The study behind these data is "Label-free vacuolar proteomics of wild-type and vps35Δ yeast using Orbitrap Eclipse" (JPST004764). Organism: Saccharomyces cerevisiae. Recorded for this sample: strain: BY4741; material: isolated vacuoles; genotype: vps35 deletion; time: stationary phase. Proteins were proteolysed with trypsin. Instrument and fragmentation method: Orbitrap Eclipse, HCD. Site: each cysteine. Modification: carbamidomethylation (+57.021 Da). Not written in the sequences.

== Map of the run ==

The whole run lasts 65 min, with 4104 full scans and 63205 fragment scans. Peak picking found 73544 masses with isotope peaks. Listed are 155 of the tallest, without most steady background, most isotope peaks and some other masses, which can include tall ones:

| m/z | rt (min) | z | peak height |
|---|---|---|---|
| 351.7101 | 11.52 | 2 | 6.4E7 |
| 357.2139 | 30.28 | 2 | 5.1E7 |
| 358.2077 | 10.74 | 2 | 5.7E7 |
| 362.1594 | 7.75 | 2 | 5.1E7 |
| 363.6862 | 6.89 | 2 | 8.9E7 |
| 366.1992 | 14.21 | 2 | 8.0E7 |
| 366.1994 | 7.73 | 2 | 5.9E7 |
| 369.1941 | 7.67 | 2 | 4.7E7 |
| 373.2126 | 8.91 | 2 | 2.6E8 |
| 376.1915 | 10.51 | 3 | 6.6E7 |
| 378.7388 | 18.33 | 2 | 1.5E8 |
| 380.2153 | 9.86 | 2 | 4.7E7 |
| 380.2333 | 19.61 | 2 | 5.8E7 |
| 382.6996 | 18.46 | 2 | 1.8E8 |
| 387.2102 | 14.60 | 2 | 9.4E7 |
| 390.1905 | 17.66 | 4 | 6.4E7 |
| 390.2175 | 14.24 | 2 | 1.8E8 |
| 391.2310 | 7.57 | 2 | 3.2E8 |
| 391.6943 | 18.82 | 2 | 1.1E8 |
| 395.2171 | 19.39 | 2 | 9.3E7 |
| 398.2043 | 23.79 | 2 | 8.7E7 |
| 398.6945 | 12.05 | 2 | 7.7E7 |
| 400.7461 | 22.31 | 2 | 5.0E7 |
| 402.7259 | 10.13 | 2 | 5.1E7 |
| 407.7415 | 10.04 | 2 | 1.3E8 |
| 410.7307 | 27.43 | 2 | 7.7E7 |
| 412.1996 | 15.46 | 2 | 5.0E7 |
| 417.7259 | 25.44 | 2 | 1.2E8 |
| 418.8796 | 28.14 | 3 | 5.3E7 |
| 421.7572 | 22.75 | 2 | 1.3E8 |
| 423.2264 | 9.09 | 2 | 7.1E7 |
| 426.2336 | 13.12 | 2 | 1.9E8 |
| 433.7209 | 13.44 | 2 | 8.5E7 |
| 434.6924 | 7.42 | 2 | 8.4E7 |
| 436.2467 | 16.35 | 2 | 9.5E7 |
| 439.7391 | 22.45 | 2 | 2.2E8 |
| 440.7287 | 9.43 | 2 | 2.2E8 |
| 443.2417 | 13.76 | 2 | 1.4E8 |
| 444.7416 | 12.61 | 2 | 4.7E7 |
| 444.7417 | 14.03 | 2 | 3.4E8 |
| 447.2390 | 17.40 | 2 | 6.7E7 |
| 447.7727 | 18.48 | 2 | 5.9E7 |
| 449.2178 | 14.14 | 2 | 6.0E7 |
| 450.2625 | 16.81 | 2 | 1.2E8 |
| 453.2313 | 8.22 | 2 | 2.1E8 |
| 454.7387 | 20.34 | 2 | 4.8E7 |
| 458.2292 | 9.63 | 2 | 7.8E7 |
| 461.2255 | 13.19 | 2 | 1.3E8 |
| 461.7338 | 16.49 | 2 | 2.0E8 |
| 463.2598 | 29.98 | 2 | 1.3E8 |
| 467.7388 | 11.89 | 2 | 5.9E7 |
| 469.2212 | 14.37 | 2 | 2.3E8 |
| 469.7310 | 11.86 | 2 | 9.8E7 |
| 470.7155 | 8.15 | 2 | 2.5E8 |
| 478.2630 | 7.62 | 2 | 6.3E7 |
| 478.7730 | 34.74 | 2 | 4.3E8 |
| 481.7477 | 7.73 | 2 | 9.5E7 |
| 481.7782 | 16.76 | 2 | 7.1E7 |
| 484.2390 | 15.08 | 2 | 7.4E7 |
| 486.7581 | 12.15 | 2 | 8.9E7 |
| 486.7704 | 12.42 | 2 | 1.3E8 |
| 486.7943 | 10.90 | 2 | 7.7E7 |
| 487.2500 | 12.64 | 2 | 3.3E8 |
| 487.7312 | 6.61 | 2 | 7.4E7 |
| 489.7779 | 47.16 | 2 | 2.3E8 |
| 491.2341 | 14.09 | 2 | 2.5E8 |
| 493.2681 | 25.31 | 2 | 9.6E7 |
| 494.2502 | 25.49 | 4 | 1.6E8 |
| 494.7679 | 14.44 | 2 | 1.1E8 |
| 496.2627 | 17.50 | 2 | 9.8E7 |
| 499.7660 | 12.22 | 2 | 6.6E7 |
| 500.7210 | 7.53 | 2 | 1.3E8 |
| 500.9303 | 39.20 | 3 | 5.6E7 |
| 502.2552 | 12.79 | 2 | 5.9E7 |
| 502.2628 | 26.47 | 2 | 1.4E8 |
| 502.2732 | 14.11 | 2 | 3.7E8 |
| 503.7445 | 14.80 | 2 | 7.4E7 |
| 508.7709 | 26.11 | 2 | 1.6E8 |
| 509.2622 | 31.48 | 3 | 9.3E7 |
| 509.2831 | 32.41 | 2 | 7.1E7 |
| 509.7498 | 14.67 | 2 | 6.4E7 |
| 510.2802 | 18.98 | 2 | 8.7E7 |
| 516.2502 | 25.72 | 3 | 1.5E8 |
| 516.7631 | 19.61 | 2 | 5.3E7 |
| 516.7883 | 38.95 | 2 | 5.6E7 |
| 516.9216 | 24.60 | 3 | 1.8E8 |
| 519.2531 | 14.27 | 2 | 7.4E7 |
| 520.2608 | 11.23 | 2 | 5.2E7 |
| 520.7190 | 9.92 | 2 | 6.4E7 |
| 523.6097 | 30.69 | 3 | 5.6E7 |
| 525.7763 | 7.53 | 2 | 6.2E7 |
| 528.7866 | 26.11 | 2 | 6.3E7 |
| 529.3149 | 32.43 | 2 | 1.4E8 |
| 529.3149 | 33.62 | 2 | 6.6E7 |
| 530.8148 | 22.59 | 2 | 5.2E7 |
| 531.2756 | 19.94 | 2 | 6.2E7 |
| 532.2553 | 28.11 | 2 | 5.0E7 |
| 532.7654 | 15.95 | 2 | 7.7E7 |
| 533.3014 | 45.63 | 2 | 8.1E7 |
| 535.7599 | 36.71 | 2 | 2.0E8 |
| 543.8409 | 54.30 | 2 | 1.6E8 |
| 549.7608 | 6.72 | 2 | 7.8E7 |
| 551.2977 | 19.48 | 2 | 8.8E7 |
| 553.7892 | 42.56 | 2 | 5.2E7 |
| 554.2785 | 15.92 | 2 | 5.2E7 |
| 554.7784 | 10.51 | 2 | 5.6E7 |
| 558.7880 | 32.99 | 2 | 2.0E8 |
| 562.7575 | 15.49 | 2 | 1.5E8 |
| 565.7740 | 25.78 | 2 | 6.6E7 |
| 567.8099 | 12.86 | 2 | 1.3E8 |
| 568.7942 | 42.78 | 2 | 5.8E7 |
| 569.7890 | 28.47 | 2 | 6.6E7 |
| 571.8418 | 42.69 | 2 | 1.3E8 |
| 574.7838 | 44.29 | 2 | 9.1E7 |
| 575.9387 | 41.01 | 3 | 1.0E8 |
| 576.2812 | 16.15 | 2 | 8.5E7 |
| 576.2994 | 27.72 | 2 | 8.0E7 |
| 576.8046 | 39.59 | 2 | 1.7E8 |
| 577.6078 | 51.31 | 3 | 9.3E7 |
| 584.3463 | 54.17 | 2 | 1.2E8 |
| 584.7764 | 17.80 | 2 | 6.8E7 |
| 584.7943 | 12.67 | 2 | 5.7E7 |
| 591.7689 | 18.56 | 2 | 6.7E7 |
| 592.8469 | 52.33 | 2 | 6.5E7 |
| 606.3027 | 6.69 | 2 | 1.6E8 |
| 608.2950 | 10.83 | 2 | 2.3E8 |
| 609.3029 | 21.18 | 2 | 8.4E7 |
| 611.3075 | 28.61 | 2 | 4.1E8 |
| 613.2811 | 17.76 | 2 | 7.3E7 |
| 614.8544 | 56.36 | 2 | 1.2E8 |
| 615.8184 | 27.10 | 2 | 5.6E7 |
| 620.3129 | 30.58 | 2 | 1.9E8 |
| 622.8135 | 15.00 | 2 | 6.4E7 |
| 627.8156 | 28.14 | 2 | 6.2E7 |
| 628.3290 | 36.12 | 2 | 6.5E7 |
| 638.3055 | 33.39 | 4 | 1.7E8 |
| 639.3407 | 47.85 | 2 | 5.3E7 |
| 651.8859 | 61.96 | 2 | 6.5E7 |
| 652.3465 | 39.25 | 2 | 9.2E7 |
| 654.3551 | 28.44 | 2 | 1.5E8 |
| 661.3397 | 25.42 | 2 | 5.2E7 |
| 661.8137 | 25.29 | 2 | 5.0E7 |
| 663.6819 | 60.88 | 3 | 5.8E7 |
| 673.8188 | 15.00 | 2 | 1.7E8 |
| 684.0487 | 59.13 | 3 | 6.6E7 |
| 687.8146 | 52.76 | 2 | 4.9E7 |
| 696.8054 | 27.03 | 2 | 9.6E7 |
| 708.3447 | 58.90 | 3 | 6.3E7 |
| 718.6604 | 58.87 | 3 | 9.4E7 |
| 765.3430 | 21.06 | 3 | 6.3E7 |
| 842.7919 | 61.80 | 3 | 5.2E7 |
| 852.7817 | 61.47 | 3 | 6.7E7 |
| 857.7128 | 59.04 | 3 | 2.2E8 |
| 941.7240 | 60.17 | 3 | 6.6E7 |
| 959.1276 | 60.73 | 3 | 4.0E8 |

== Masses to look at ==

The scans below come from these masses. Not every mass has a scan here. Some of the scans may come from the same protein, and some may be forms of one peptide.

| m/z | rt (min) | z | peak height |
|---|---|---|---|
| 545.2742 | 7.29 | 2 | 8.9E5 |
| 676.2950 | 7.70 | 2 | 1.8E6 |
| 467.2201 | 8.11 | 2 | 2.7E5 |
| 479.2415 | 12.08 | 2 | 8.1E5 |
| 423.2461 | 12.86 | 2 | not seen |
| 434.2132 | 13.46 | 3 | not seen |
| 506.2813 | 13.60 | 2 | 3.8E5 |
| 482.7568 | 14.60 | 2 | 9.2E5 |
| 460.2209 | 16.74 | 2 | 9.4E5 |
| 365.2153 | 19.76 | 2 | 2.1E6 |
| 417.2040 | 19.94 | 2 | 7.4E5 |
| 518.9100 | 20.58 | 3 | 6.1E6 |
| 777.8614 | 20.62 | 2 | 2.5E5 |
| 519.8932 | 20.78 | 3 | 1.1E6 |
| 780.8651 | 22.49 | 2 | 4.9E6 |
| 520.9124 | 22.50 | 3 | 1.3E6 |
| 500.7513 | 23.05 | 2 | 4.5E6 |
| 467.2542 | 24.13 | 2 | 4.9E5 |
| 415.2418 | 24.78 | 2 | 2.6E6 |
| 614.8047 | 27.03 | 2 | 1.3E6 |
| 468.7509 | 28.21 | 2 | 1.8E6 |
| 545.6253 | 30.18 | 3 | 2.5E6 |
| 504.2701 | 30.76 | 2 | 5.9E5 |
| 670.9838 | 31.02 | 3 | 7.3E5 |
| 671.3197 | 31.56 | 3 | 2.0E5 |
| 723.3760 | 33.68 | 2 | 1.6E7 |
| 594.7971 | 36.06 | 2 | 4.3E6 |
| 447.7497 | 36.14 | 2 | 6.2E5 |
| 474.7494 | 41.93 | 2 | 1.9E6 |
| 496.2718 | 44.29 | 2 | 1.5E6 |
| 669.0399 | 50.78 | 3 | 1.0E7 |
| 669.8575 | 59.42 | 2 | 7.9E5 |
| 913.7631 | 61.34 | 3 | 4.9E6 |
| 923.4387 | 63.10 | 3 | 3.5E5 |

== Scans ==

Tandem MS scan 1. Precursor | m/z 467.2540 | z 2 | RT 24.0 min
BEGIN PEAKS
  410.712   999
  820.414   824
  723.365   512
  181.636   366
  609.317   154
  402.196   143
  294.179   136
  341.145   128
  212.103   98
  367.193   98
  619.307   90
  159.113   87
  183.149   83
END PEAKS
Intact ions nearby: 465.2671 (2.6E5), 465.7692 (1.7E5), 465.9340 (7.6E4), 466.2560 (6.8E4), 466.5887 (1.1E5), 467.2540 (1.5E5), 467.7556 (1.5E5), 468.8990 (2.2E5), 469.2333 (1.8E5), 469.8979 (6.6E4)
Suggested sequence: IPNESVFK (confidence 0.99)
Marked peaks: 410.712 (y7++), 820.414 (y7+), 723.365 (y6+), 609.317 (y5+), 402.196 (y7-NH3++), 294.179 (y2+), 341.145 (internal PNE), 212.103 (internal PN), 183.149 (a2+)

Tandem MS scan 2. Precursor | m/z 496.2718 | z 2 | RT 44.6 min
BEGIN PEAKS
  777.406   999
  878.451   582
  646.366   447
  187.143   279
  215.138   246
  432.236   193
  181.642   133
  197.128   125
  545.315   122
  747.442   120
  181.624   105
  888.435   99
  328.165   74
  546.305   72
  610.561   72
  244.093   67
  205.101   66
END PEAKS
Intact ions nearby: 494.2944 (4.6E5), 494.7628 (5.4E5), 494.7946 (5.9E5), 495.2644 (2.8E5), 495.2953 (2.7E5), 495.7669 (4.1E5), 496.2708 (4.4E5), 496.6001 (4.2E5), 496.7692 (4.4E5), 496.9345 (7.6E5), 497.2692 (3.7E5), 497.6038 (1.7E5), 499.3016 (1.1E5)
Suggested sequence: ITMTLAWR (confidence 0.99)
Marked peaks: 777.406 (y6+), 878.451 (y7+), 646.366 (y5+), 187.143 (a2+), 215.138 (b2+), 432.236 (y3+), 197.128 (b2-H2O+), 545.315 (y4+), 328.165 (b3-H2O+)

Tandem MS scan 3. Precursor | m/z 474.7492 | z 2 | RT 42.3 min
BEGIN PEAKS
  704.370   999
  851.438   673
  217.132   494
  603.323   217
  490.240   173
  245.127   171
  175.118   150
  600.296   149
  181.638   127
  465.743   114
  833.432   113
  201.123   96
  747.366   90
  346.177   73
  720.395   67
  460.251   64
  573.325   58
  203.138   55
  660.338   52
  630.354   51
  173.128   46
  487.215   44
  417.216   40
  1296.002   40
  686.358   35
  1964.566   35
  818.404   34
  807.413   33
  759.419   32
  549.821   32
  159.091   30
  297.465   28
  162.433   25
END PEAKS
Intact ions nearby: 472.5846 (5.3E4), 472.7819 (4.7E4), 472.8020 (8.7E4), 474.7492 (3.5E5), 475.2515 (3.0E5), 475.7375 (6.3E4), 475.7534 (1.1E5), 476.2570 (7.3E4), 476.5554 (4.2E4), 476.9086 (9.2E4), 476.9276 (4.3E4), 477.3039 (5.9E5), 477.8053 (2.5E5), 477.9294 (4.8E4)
Suggested sequence: PFTLWER (confidence 0.99)
Marked peaks: 704.370 (y5+), 851.438 (y6+), 217.132 (a2+), 603.323 (y4+), 490.240 (y3+), 245.127 (b2+), 175.118 (y1+), 465.743 (p-H2O++), 833.432 (y6-H2O+), 346.177 (b3+), 417.216 (y6-H2O++), 686.358 (y5-H2O+), 159.091 (W immonium)

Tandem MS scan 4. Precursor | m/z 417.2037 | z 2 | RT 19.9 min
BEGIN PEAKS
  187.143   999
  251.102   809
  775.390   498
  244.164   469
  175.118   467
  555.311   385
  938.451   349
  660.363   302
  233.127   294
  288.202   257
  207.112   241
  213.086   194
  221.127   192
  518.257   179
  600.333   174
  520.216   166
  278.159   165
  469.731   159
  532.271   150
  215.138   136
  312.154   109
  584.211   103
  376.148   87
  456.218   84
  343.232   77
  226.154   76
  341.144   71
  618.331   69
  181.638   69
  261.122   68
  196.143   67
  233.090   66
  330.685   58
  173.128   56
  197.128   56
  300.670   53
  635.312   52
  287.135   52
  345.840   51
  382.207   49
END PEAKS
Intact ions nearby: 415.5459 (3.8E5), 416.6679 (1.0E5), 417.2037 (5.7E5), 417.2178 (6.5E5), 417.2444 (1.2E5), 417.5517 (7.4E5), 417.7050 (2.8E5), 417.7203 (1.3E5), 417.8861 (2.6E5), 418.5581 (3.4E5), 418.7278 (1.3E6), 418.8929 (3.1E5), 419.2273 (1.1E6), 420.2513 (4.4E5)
Suggested sequence: DYPDVPK (confidence 0.98)
Marked peaks: 251.102 (a2+), 244.164 (y2+), 555.311 (y5+), 278.159 (y5++), 312.154 (internal PDV), 376.148 (b3+), 343.232 (y3+), 226.154 (y2-H2O+)

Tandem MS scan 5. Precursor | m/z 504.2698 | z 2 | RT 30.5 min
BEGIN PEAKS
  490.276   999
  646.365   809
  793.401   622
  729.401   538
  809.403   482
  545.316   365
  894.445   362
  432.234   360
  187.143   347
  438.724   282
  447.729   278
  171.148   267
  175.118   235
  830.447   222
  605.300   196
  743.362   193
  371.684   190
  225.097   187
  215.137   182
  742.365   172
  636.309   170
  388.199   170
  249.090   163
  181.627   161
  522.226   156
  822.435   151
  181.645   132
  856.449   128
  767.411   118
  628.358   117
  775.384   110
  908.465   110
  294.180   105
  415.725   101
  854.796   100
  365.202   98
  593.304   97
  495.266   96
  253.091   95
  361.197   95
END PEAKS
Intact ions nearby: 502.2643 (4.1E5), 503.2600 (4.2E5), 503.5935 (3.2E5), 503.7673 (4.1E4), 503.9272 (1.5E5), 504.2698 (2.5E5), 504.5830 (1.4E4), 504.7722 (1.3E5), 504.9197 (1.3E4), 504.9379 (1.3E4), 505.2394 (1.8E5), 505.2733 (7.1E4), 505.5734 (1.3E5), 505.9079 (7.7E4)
Compared with scan 2, the neutral mass is about 16.00 Da heavier. Recurring here: scan 2's b2+, y3+, y4+ and y5+. Moved by the same mass: that scan's y6+ to 793.401, y7+ to 894.445.
Suggested sequence: ITM[+15.9949]TLAWR (confidence 0.99)
Marked peaks: 646.365 (y5+), 793.401 (y6+), 729.401 (y6-CH4SO+), 545.316 (y4+), 894.445 (y7+), 432.234 (y3+), 187.143 (a2+), 438.724 (y7-H2O++), 447.729 (y7++), 175.118 (y1+), 830.447 (y7-CH4SO+), 215.137 (b2+), 388.199 (y6-H2O++), 249.090 (internal TM[+15.9949]), 628.358 (y5-H2O+), 775.384 (y6-H2O+), 415.725 (y7-CH4SO++), 495.266 (p-H2O++), 361.197 (y2+)

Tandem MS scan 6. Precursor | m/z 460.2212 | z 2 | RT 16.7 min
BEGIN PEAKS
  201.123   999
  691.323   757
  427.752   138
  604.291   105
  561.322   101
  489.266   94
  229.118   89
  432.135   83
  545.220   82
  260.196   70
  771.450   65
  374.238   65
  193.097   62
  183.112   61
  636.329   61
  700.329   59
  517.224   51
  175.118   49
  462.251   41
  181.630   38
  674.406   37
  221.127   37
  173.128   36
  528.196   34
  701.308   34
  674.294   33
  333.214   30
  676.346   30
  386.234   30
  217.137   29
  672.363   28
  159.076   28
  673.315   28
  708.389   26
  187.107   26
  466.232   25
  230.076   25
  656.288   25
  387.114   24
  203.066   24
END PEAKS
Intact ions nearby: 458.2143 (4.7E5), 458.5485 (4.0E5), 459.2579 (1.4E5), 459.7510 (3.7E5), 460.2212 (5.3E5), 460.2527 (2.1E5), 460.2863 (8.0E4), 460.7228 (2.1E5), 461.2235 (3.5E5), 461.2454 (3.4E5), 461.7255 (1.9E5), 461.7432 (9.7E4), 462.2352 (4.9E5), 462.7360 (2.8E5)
Suggested sequence: DLSDDNLK (confidence 0.90)
Marked peaks: 201.123 (a2+), 691.323 (y6+), 604.291 (y5+), 489.266 (y4+), 229.118 (b2+), 432.135 (internal SDDN), 260.196 (y2+), 374.238 (y3+), 528.196 (b5-H2O+), 674.294 (y6-NH3+), 673.315 (y6-H2O+), 230.076 (internal DN), 203.066 (internal SD)

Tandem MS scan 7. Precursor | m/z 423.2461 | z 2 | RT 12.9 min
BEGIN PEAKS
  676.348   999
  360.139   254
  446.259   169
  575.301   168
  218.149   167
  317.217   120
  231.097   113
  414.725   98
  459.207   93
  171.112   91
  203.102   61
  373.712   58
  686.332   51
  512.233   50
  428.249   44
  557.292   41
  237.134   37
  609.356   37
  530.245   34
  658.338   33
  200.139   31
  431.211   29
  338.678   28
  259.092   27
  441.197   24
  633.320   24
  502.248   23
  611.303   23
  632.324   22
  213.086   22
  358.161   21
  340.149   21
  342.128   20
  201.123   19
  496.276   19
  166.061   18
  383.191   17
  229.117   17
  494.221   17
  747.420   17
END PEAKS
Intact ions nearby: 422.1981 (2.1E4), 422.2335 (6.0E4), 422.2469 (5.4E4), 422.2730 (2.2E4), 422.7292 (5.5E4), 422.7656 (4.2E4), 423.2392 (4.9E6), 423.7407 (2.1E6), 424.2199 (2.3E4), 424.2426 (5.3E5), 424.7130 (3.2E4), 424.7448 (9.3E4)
Suggested sequence: VHLSYVK (confidence 0.90)
Marked peaks: 373.712 (y6++), 237.134 (b2+), 609.356 (y5+), 496.276 (y4+)

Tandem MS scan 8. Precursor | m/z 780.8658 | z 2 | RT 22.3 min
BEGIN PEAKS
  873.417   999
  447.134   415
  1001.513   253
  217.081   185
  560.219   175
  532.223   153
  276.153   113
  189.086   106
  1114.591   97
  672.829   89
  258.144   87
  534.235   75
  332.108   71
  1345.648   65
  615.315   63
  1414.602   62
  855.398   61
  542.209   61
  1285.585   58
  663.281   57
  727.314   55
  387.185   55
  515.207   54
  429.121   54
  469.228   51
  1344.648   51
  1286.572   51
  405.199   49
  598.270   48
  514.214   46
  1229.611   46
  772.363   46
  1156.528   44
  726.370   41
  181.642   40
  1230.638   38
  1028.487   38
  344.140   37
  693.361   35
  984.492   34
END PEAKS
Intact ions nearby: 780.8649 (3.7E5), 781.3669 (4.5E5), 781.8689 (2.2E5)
Suggested sequence: SEDDLKPLEEEEK (confidence 0.99)
Marked peaks: 873.417 (y7+), 447.134 (b4+), 1001.513 (y8+), 217.081 (b2+), 560.219 (b5+), 532.223 (a5+), 276.153 (y2+), 189.086 (a2+), 1114.591 (y9+), 672.829 (y11++), 258.144 (y2-H2O+), 534.235 (y4+), 332.108 (b3+), 1345.648 (y11+ iso1), 615.315 (y10++), 1414.602 (b12+), 855.398 (y7-H2O+), 542.209 (b5-H2O+), 1285.585 (b11+), 663.281 (y5+), 727.314 (internal PLEEEE), 387.185 (y3-H2O+), 429.121 (b4-H2O+), 469.228 (internal PLEE), 1344.648 (y11+), 405.199 (y3+), 598.270 (internal PLEEE), 1229.611 (y10+), 772.363 (p-NH3++), 1156.528 (b10+), 984.492 (y8-NH3+)

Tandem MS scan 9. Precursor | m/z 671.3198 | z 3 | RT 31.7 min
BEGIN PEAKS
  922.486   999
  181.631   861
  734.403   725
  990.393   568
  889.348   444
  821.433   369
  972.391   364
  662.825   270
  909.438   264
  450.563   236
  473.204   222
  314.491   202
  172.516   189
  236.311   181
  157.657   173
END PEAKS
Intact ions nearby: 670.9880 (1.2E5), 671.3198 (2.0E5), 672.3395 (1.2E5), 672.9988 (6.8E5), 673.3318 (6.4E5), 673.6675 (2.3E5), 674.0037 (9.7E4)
Suggested sequence: KGDEESGADTVTSPITFEK at M+1 (confidence 0.90)
Marked peaks: 922.486 (y8+), 734.403 (y6+), 990.393 (b10+), 889.348 (b9+), 821.433 (y7+), 972.391 (b10-H2O+)

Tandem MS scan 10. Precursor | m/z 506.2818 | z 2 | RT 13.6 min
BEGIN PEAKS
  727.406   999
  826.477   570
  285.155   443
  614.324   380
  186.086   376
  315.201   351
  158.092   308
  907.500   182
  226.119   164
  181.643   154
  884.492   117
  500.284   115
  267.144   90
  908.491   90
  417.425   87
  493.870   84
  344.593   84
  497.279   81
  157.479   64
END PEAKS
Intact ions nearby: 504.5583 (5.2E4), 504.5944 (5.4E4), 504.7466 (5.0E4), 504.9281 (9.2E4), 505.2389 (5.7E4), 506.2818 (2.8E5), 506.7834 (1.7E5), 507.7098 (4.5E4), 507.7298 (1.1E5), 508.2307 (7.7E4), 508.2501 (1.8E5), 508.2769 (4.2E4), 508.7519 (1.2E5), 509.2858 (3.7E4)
Suggested sequence: NAVLNANPAK (confidence 0.99)
Marked peaks: 727.406 (y7+), 826.477 (y8+), 285.155 (b3+), 614.324 (y6+), 186.086 (b2+), 315.201 (y3+), 158.092 (a2+), 500.284 (y5+), 267.144 (b3-H2O+), 497.279 (p-H2O++)

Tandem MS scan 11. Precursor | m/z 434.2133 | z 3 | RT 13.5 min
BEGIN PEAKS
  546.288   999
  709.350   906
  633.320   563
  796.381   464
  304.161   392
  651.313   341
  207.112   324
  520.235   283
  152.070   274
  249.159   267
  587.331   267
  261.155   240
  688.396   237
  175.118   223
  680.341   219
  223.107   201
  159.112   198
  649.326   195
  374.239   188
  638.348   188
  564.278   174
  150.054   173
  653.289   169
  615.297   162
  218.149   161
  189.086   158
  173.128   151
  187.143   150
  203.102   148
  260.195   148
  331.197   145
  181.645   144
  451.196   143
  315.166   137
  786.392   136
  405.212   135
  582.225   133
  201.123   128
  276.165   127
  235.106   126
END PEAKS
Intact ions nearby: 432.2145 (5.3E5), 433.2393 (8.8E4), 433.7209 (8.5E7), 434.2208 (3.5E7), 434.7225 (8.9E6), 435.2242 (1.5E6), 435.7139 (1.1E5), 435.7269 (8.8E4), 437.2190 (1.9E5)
Suggested sequence: ASNLEHGFNPSK (confidence 0.90)
Marked peaks: 649.326 (y6+), 615.297 (y11++), 331.197 (y3+), 786.392 (y7+)

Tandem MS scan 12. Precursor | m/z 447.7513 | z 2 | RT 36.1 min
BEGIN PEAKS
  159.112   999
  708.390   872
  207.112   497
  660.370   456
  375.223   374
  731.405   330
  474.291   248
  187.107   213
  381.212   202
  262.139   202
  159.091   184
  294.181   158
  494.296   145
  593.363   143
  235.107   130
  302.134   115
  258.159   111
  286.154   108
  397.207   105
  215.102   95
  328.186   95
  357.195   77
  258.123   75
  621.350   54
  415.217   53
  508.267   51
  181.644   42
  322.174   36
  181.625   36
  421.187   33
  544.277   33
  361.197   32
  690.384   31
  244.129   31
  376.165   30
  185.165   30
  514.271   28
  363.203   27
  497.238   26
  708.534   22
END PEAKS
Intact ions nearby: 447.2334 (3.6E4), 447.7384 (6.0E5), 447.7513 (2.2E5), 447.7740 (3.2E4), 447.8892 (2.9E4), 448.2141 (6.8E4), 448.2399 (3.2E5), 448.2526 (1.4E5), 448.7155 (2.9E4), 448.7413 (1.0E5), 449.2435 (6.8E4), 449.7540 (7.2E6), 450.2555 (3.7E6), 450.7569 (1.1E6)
Suggested sequence: SVDVLSFK (confidence 0.98)
Marked peaks: 159.112 (a2+), 708.390 (y6+), 207.112 (internal SF-CO), 187.107 (b2+), 381.212 (y3+), 294.181 (y2+), 494.296 (y4+), 593.363 (y5+), 235.107 (internal SF), 302.134 (b3+), 215.102 (internal VD), 328.186 (internal DVL), 415.217 (internal DVLS), 690.384 (y6-H2O+), 363.203 (y3-H2O+)

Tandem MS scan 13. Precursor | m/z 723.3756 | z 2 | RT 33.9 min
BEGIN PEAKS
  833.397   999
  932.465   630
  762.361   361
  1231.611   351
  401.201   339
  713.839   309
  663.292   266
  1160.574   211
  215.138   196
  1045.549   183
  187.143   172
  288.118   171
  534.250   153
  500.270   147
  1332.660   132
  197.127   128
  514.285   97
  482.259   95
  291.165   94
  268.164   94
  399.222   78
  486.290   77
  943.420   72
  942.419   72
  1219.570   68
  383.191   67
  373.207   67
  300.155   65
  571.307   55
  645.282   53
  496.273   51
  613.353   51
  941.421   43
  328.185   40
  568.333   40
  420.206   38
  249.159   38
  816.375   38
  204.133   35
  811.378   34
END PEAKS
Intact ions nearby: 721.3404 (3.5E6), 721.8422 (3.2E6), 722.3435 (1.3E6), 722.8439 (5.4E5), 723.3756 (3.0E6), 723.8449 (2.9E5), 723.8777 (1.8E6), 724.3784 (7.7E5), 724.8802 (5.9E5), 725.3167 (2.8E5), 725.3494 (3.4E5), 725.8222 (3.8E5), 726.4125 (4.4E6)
Suggested sequence: ITADLVAVENESGK (confidence 0.99)
Marked peaks: 833.397 (y8+), 932.465 (y9+), 762.361 (y7+), 1231.611 (y12+), 401.201 (b4+), 663.292 (y6+), 1160.574 (y11+), 215.138 (b2+), 1045.549 (y10+), 187.143 (a2+), 288.118 (internal TAD), 534.250 (y5+), 1332.660 (y13+), 197.127 (b2-H2O+), 514.285 (b5+), 291.165 (y3+), 268.164 (b3-H2O+), 399.222 (internal ADLV), 486.290 (a5+), 383.191 (b4-H2O+), 373.207 (a4+), 300.155 (internal ADL), 645.282 (y6-H2O+), 496.273 (b5-H2O+), 613.353 (b6+), 328.185 (internal DLV), 420.206 (y4+), 816.375 (y8-NH3+), 204.133 (y2+)

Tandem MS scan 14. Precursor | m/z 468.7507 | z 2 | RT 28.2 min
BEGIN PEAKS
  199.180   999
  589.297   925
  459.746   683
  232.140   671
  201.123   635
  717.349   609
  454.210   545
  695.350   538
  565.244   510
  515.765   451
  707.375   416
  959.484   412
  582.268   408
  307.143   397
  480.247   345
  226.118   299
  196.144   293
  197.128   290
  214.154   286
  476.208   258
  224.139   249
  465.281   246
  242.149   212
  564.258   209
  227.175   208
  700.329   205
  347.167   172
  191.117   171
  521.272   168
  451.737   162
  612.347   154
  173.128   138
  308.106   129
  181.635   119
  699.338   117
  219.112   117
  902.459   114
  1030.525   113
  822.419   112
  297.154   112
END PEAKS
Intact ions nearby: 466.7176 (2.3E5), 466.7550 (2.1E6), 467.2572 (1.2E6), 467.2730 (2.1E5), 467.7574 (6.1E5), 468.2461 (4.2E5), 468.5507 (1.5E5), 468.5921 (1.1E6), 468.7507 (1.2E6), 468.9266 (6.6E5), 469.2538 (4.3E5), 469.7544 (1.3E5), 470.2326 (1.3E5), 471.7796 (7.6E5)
Suggested sequence: QLIQFCK (confidence 0.99)
Marked peaks: 459.746 (p-H2O++), 454.210 (y3+), 695.350 (y5+), 565.244 (y4-NH3+), 582.268 (y4+), 307.143 (y2+), 214.154 (a2+), 224.139 (b2-H2O+), 465.281 (b4-H2O+), 242.149 (b2+), 564.258 (y4-H2O+), 612.347 (b5-H2O+)

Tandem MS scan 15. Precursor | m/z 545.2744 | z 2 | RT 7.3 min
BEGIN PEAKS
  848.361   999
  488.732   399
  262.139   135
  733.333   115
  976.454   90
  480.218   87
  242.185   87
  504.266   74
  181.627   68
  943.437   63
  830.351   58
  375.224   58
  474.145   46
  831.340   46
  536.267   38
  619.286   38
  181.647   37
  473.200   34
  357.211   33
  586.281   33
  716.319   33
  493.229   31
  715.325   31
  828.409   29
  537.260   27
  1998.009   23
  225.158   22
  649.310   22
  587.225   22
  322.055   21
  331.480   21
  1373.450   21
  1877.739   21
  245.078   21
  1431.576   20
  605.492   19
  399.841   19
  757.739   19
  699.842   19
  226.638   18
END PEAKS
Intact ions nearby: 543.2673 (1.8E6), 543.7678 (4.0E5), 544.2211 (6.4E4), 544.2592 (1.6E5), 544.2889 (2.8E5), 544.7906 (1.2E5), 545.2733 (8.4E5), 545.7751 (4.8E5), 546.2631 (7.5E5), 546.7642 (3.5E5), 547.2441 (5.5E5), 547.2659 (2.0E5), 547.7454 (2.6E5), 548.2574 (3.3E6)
Suggested sequence: LKDNDELDK (confidence 0.99)
Marked peaks: 848.361 (y7+), 488.732 (y8++), 262.139 (y2+), 733.333 (y6+), 976.454 (y8+), 480.218 (y8-NH3++), 242.185 (b2+), 504.266 (y4+), 943.437 (b8+), 830.351 (y7-H2O+), 375.224 (y3+), 474.145 (internal DNDE), 831.340 (y7-NH3+), 536.267 (p-H2O++), 619.286 (y5+), 473.200 (internal KDND), 357.211 (b3+), 586.281 (b5+), 715.325 (b6+), 828.409 (b7+), 225.158 (b2-NH3+), 245.078 (internal DE)

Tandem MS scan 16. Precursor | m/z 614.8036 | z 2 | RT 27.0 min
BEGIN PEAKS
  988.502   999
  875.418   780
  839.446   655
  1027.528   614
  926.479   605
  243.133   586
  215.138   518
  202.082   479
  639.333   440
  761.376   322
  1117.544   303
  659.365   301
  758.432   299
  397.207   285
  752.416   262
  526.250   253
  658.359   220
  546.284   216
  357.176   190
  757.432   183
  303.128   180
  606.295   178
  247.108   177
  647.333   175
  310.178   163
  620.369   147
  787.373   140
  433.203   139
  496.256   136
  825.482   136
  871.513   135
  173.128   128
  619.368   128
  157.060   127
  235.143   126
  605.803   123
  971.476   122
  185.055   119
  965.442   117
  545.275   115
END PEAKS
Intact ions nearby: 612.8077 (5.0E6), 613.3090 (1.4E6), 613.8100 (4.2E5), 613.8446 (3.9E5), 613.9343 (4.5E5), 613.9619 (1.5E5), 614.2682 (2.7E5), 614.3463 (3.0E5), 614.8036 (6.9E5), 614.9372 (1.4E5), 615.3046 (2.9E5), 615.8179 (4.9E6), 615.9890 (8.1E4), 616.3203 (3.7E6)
Suggested sequence: SNTSSILESYK (confidence 0.99)
Marked peaks: 839.446 (y7+), 1027.528 (y9+), 926.479 (y8+), 202.082 (b2+), 639.333 (y5+), 397.207 (y3+), 752.416 (y6+), 526.250 (y4+), 303.128 (b3+), 606.295 (p-NH3++), 310.178 (y2+), 605.803 (p-H2O++), 185.055 (b2-NH3+)

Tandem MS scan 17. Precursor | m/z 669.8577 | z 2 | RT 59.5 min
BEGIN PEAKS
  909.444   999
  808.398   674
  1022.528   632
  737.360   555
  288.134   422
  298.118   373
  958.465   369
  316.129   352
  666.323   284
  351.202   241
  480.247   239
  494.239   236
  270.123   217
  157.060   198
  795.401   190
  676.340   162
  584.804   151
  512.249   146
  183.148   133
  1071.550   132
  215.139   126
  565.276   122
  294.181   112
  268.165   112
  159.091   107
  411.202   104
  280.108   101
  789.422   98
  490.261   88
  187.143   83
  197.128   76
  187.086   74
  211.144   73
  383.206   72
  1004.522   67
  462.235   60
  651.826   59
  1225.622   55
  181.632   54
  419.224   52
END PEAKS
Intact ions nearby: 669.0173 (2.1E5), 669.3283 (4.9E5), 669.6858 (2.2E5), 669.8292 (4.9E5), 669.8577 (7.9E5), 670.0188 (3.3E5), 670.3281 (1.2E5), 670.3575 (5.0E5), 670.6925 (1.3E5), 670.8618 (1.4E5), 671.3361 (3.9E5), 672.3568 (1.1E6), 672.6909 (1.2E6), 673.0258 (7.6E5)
Suggested sequence: LGPLYTDVWFK (confidence 0.99)
Marked peaks: 958.465 (y7+), 795.401 (y6+), 676.340 (y5-H2O+), 584.804 (y9++), 1071.550 (y8+), 294.181 (y2+), 268.165 (b3+), 159.091 (W immonium), 1225.622 (y10+)

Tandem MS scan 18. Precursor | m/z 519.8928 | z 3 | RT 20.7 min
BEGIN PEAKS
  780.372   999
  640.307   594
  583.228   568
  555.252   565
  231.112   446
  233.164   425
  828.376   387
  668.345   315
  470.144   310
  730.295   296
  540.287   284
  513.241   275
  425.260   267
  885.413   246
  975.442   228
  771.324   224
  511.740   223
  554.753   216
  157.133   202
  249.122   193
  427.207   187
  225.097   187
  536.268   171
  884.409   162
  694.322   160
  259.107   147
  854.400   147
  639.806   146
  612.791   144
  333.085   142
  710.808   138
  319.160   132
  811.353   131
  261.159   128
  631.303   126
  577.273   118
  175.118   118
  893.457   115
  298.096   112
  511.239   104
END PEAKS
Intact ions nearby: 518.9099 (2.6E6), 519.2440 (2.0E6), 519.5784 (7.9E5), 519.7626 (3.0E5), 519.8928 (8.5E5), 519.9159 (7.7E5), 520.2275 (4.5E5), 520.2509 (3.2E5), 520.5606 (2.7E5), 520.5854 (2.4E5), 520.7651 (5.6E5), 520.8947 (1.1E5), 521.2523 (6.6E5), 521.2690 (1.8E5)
Suggested sequence: HCGDIFCQDHLR (confidence 0.99)
Marked peaks: 583.228 (b5+), 828.376 (y6+), 668.345 (y5+), 470.144 (b4+), 730.295 (b6+), 540.287 (y4+), 425.260 (y3+), 975.442 (y7+), 333.085 (internal CGD), 710.808 (y11++), 811.353 (y6-NH3+), 175.118 (y1+), 298.096 (b2+)

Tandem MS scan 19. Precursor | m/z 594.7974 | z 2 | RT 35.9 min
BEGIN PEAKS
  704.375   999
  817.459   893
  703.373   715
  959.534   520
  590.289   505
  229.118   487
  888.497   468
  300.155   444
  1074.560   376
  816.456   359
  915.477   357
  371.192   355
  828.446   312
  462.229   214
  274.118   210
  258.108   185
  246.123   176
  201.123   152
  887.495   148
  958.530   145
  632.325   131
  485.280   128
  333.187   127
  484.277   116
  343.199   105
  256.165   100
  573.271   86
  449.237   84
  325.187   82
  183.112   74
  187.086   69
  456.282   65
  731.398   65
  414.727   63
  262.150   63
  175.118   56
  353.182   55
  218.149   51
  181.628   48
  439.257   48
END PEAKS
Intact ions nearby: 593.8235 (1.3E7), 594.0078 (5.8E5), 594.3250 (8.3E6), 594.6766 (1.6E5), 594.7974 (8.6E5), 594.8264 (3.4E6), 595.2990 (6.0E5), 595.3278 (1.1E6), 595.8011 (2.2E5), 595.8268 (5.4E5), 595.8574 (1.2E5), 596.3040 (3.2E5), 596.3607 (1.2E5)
Suggested sequence: SWSPVGLEDAK (confidence 0.90)
Marked peaks: 915.477 (y9+), 828.446 (y8+), 274.118 (b2+), 246.123 (a2+), 201.123 (y2-NH3+), 632.325 (y6+), 449.237 (y9-H2O++), 731.398 (y7+), 414.727 (y8++), 218.149 (y2+)
Further peaks fit a co-eluting peptide: LDAALLQEASR [z=2] - 175.118 (y1+), 229.118 (b2+), 262.150 (y2+), 300.155 (b3+), 333.187 (y3+), 371.192 (b4+), 462.229 (y4+), 484.277 (b5+), 590.289 (y5+), 703.373 (y6+), 816.456 (y7+), 887.495 (y8+), 958.530 (y9+)

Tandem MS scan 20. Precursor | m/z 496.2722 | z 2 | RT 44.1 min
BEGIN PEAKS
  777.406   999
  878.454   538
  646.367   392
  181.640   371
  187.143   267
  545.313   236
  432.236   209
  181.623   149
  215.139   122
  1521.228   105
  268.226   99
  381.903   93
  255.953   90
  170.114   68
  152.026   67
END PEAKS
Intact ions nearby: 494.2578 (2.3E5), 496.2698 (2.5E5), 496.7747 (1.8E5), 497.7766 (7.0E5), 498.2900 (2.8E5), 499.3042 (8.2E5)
Same precursor as scan 2 and at about the same time. The peaks in common include that scan's b2+, y3+, y5+, y6+ and y7+.
Suggested sequence: ITMTLAWR (confidence 0.99)
Marked peaks: 777.406 (y6+), 878.454 (y7+), 646.367 (y5+), 187.143 (a2+), 432.236 (y3+), 215.139 (b2+)

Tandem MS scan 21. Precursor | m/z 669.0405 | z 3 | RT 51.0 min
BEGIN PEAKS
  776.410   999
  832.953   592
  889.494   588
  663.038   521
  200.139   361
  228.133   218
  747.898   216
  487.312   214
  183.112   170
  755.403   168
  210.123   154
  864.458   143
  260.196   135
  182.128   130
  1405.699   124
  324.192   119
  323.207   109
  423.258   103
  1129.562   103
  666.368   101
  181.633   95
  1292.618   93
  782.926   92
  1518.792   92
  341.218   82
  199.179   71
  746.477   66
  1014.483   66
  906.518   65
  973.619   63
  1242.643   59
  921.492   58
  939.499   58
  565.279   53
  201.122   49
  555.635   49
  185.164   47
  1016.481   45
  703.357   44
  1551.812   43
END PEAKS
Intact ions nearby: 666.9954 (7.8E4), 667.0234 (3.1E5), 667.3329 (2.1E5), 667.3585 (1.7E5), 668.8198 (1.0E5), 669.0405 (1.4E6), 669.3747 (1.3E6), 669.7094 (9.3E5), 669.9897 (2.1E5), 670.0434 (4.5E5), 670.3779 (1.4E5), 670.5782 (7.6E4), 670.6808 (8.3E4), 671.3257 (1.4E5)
Suggested sequence: QVILGYENDARPILYLK (confidence 0.99)
Marked peaks: 776.410 (y13++), 832.953 (y14++), 889.494 (y15++), 663.038 (p-H2O+++), 200.139 (a2+), 228.133 (b2+), 747.898 (y12++), 487.312 (y8++), 210.123 (b2-H2O+), 864.458 (b15-H2O++), 260.196 (y2+), 324.192 (b3-NH3+), 323.207 (b3-H2O+), 423.258 (y3+), 666.368 (y11++), 782.926 (b14-H2O++), 341.218 (b3+), 746.477 (y6+), 1014.483 (b9-H2O+), 973.619 (y8+), 921.492 (b16-NH3++), 555.635 (y14+++), 1551.812 (y13+)

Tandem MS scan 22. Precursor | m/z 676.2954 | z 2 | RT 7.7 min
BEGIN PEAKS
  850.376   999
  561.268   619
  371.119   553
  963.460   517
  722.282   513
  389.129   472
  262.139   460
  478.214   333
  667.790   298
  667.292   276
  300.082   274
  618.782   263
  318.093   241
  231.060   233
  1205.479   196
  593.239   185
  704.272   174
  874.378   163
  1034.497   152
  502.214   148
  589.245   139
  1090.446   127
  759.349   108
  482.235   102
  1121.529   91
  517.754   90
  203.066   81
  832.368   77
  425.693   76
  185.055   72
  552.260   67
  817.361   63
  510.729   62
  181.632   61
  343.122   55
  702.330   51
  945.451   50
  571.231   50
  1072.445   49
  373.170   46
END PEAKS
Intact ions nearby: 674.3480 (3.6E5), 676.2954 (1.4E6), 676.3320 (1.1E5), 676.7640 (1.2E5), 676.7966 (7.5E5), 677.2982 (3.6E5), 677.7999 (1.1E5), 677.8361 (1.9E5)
Suggested sequence: DDSAIKEDSEDK (confidence 0.99)
Marked peaks: 850.376 (y7+), 561.268 (y10++), 371.119 (b4-H2O+), 963.460 (y8+), 722.282 (y6+), 389.129 (b4+), 262.139 (y2+), 478.214 (y4+), 667.790 (p-H2O++ iso1), 667.292 (p-H2O++), 300.082 (b3-H2O+), 618.782 (y11++), 318.093 (b3+), 231.060 (b2+), 1205.479 (b11+), 593.239 (y5+), 704.272 (y6-H2O+), 874.378 (b8+), 1034.497 (y9+), 502.214 (b5+), 1090.446 (b10+), 759.349 (b7+), 482.235 (y8++), 1121.529 (y10+), 517.754 (y9++), 203.066 (a2+), 832.368 (y7-H2O+), 425.693 (y7++), 552.260 (y10-H2O++), 945.451 (y8-H2O+), 1072.445 (b10-H2O+), 373.170 (y3-H2O+)

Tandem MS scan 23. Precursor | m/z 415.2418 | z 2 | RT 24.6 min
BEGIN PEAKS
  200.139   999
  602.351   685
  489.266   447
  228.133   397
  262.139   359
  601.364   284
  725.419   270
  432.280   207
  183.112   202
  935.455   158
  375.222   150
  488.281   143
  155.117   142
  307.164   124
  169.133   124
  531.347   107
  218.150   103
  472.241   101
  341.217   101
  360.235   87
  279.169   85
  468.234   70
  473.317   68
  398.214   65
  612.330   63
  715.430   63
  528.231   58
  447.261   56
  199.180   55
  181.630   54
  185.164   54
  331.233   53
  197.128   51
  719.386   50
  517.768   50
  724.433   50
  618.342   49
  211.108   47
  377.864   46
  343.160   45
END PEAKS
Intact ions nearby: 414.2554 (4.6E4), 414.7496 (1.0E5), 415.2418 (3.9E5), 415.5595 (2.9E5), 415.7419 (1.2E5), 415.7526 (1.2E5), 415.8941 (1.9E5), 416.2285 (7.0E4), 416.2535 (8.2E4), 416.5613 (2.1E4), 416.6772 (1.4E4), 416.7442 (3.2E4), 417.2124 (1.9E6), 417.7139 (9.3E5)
Suggested sequence: NLINIDK (confidence 0.99)
Marked peaks: 200.139 (a2+), 602.351 (y5+), 489.266 (y4+), 228.133 (b2+), 262.139 (y2+), 375.222 (y3+), 472.241 (y4-NH3+), 341.217 (b3+), 715.430 (y6+), 211.108 (b2-NH3+), 343.160 (internal NID)

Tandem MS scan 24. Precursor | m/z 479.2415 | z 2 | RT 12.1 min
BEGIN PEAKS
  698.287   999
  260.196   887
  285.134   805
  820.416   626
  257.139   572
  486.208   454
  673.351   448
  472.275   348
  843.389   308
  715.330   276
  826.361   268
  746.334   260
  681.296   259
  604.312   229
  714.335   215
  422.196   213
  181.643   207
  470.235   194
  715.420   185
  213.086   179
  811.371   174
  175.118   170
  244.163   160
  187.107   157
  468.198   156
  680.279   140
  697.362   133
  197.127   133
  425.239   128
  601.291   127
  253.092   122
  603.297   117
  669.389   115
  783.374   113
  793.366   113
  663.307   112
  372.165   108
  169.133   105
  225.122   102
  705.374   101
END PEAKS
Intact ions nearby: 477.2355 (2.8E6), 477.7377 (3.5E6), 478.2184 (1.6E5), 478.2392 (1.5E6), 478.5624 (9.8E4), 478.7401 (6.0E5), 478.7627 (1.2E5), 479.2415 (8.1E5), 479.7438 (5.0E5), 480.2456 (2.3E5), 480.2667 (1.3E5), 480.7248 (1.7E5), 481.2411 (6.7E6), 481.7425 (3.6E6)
Suggested sequence: HFSNPDLK (confidence 0.99)
Marked peaks: 698.287 (b6+), 260.196 (y2+), 285.134 (b2+), 820.416 (y7+), 257.139 (a2+), 486.208 (b4+), 673.351 (y6+), 472.275 (y4+), 470.235 (p-H2O++), 213.086 (internal PD), 811.371 (b7+), 468.198 (b4-H2O+), 680.279 (b6-H2O+), 783.374 (a7+), 793.366 (b7-H2O+), 372.165 (b3+)

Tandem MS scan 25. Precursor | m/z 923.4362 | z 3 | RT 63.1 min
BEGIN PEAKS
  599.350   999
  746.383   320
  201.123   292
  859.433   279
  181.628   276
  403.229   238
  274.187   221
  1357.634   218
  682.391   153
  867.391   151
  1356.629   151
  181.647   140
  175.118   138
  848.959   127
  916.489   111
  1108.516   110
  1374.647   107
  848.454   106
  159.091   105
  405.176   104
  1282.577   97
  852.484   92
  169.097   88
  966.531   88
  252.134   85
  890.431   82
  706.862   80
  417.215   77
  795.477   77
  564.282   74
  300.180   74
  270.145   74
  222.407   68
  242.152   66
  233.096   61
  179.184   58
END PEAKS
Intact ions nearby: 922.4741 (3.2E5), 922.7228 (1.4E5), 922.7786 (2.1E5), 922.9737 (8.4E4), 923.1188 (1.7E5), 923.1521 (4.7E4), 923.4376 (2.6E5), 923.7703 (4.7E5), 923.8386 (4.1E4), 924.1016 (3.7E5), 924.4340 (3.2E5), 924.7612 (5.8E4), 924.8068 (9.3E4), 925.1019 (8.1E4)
Suggested sequence: DIPATFFSSEWIDNDNGLM[+15.9949]PVEVR (confidence 0.90)
Marked peaks: 599.350 (y5+), 746.383 (y6+), 201.123 (a2+), 403.229 (y3+), 274.187 (y2+), 1357.634 (y12-H2O+ iso1), 682.391 (y6-CH4SO+), 1356.629 (y12-H2O+), 175.118 (y1+), 916.489 (y8+), 159.091 (W immonium), 169.097 (internal PA), 966.531 (y9-CH4SO+), 252.134 (internal PAT-H2O), 417.215 (internal PATF), 564.282 (y10-H2O++), 300.180 (y5++), 270.145 (internal PAT)

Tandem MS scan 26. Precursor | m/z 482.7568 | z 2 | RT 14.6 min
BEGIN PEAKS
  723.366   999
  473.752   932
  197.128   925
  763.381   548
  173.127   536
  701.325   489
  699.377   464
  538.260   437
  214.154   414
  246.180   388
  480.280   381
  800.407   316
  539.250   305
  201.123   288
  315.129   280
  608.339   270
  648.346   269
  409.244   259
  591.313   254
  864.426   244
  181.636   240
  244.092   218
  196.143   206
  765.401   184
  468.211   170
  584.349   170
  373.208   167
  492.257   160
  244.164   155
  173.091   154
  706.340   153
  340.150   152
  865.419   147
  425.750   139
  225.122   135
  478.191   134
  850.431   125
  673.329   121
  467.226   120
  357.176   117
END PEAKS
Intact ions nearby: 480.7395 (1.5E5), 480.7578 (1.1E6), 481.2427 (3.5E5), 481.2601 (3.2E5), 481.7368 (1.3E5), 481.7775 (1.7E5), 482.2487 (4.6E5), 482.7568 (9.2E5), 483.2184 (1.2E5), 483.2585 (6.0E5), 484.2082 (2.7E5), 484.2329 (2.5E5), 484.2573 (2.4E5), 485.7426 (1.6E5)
Suggested sequence: QIDQAYVK (confidence 0.99)
Marked peaks: 723.366 (y6+), 473.752 (p-H2O++), 701.325 (b6-H2O+), 538.260 (b5-H2O+), 214.154 (a2+), 246.180 (y2+), 480.280 (y4+), 539.250 (b5-NH3+), 315.129 (internal DQA), 608.339 (y5+), 409.244 (y3+), 591.313 (y5-NH3+), 244.092 (internal DQ), 468.211 (b4-NH3+), 706.340 (y6-NH3+), 340.150 (b3-NH3+), 225.122 (b2-NH3+), 478.191 (internal DQAY), 467.226 (b4-H2O+), 357.176 (b3+)

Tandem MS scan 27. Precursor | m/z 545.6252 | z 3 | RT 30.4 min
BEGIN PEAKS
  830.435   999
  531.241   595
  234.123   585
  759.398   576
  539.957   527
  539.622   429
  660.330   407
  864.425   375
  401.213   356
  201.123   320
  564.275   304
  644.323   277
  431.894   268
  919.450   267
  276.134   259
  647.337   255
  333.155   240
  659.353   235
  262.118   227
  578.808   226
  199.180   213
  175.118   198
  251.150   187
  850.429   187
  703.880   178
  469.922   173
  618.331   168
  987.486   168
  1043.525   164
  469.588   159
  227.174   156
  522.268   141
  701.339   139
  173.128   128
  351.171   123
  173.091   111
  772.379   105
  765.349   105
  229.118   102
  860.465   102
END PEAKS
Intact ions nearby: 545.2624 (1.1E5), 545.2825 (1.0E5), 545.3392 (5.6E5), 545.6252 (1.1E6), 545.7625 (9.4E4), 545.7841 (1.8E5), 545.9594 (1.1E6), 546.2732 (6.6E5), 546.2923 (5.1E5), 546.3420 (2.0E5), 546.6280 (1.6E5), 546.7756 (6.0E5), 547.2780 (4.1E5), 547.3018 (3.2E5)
Suggested sequence: EVLHILQTHYPER (confidence 0.99)
Marked peaks: 539.957 (p-H2O+++ iso1), 539.622 (p-H2O+++), 401.213 (y3+), 201.123 (a2+), 564.275 (y4+), 431.894 (y10+++), 647.337 (y10++), 578.808 (y9++), 175.118 (y1+), 703.880 (y11++), 469.922 (y11+++ iso1), 1043.525 (y8+), 469.588 (y11+++), 522.268 (y8++), 701.339 (y5+), 351.171 (y5++), 229.118 (b2+)
Further peaks fit a co-eluting peptide: TAFQIPGDDK [z=2] - 173.091 (b2+), 531.241 (y5+), 644.323 (y6+), 772.379 (y7+), 919.450 (y8+)

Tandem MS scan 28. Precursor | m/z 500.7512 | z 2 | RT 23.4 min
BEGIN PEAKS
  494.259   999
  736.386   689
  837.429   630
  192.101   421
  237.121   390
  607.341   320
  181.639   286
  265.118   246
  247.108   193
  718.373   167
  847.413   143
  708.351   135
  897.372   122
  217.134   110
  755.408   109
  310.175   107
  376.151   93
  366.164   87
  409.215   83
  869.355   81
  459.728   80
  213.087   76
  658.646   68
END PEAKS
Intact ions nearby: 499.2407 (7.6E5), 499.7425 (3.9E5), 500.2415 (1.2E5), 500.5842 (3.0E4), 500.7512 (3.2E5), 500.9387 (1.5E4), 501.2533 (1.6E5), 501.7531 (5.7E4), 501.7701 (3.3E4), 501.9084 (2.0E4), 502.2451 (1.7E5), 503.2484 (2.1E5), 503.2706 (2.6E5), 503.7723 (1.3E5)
Suggested sequence: YTELPSYK (confidence 0.99)
Marked peaks: 494.259 (y4+), 736.386 (y6+), 837.429 (y7+), 237.121 (a2+), 607.341 (y5+), 265.118 (b2+), 247.108 (b2-H2O+), 718.373 (y6-H2O+), 310.175 (y2+), 376.151 (b3-H2O+), 366.164 (a3+)

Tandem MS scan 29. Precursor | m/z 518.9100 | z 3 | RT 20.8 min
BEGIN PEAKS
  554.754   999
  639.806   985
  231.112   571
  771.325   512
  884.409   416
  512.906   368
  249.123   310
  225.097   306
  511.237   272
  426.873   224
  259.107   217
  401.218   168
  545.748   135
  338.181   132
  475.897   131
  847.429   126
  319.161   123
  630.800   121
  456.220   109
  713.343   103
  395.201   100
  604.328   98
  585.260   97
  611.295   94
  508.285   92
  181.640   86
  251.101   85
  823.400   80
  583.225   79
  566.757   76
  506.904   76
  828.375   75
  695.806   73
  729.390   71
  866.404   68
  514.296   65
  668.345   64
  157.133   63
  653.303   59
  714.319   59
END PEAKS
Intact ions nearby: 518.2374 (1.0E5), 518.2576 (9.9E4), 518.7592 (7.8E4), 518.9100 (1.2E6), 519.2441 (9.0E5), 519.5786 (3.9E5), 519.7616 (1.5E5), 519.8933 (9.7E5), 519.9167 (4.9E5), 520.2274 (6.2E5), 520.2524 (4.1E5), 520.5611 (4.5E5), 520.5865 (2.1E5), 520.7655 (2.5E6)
Suggested sequence: EFGISHLGEEHGDK (confidence 0.99)
Marked peaks: 554.754 (y10++), 639.806 (y12++), 771.325 (y7+), 884.409 (y8+), 512.906 (p-H2O+++), 249.123 (a2+), 225.097 (internal SH), 511.237 (y9++), 426.873 (y12+++), 259.107 (b2-H2O+), 545.748 (y10-H2O++), 338.181 (internal ISH), 475.897 (y13+++), 319.161 (y3+), 630.800 (y12-H2O++), 456.220 (y4+), 713.343 (y13++), 395.201 (internal GISH), 585.260 (y5+), 611.295 (y11++), 695.806 (b13-H2O++), 866.404 (y8-H2O+), 653.303 (b6-H2O+)

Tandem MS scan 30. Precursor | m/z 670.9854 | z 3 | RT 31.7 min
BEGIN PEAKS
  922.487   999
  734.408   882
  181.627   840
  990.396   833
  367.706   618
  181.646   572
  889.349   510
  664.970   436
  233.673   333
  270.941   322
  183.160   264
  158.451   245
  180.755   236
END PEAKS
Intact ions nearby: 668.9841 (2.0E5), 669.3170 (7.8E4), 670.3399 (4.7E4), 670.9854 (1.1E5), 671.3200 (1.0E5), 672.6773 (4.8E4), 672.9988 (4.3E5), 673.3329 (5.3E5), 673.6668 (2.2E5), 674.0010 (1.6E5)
Suggested sequence: KGDEESGADTVTSPITFEK (confidence 0.60)
Marked peaks: 922.487 (y8+), 734.408 (y6+), 990.396 (b10+), 367.706 (y6++), 889.349 (b9+)

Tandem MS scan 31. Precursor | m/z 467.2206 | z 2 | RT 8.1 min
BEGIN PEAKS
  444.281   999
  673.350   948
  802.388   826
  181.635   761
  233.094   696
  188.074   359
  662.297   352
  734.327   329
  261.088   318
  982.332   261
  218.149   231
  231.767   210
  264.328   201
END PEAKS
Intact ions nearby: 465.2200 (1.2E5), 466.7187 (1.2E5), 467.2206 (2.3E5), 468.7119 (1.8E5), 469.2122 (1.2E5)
Suggested sequence: MENDPTVK (confidence 0.90)
Marked peaks: 444.281 (y4+), 673.350 (y6+), 802.388 (y7+), 233.094 (a2+), 261.088 (b2+)

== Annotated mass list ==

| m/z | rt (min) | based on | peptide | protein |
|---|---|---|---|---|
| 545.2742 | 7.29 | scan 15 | LKDNDELDK | PKR1 |
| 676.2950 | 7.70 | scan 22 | DDSAIKEDSEDK | PKR1 |
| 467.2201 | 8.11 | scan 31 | MENDPTVK | NGG1 |
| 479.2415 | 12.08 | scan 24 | HFSNPDLK | PDR16 |
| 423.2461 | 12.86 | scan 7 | VHLSYVK | PSG1 |
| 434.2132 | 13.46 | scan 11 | ASNLEHGFNPSK | PIB2 |
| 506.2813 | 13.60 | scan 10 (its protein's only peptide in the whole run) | NAVLNANPAK | ALG3 (rests on one peptide) |
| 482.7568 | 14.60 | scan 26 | QIDQAYVK | NGG1 |
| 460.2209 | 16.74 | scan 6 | DLSDDNLK | NGG1 |
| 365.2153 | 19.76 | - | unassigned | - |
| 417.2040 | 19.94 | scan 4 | DYPDVPK | PDR16 |
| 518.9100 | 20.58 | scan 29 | EFGISHLGEEHGDK | PDR16 |
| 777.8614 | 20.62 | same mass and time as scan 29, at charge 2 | EFGISHLGEEHGDK | PDR16 |
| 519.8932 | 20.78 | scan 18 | HCGDIFCQDHLR | PIB2 |
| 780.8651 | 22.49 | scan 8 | SEDDLKPLEEEEK | PDR16 |
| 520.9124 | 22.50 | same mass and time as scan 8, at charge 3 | SEDDLKPLEEEEK | PDR16 |
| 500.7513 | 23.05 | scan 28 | YTELPSYK | PSG1 |
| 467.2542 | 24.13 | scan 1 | IPNESVFK | NGG1 |
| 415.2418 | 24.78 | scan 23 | NLINIDK | PDR16 (or a close relative) |
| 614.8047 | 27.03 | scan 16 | SNTSSILESYK | PIB2 |
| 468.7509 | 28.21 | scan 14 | QLIQFCK | COS1 (or a close relative) |
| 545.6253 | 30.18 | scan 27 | EVLHILQTHYPER | PDR16 |
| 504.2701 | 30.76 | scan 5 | ITM[+15.9949]TLAWR | PDR16 |
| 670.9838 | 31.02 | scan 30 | KGDEESGADTVTSPITFEK (uncertain) | PIB2, if the peptide is right |
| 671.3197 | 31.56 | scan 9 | KGDEESGADTVTSPITFEK at M+1 | PIB2 |
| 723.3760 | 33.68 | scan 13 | ITADLVAVENESGK | PDR16 |
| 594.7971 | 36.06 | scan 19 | SWSPVGLEDAK | COS1 (or a close relative) |
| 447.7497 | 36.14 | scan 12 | SVDVLSFK | COS1 (or a close relative) |
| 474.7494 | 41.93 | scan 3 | PFTLWER | PIB2 |
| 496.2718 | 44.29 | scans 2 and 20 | ITMTLAWR | PDR16 |
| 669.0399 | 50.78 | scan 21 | QVILGYENDARPILYLK | PDR16 |
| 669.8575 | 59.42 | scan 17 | LGPLYTDVWFK | NGG1 |
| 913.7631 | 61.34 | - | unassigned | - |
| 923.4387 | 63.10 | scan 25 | DIPATFFSSEWIDNDNGLM[+15.9949]PVEVR | PSG1 |

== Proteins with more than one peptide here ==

- Scans 1, 6, 17, 26 and 31: 5 peptides of SAGA complex subunit NGG1 (NGG1, P32494). These scans cover residues 215-222, 308-315, 345-355, 599-606 and 670-677 of its 702 residues.
- Scans 2, 4, 5, 8, 13, 20, 21, 23, 24, 27 and 29: 9 peptides of Phosphatidylinositol transfer protein PDR16 (PDR16, P53860). These scans cover residues 17-23, 54-61, 70-82, 108-115, 117-161, 203-209 and 224-236 of its 351 residues. 1 of the peptides could also come from a close relative.
- Scans 3, 9, 11, 16 and 18: 5 peptides of Glutamine sensor PIB2 (PIB2, P53191). These scans cover residues 41-59, 365-376, 399-409, 464-470 and 476-487 of its 635 residues. Scan 30 may belong here too.
- Scans 7, 25 and 28: 3 peptides of PMA1 stabilization in the Golgi protein 1 (PSG1, P36081). These scans cover residues 212-218, 230-253 and 379-386 of its 392 residues.
- Scans 12, 14 and 19: 3 peptides of Protein COS1 (COS1, P53822). These scans cover residues 11-18, 102-108 and 206-216 of its 381 residues. Each could also come from a close relative.
- Scans 15 and 22: 2 peptides of V-type ATPase assembly factor PKR1 (PKR1, Q03880). These scans cover residues 75-83 and 89-100 of its 122 residues.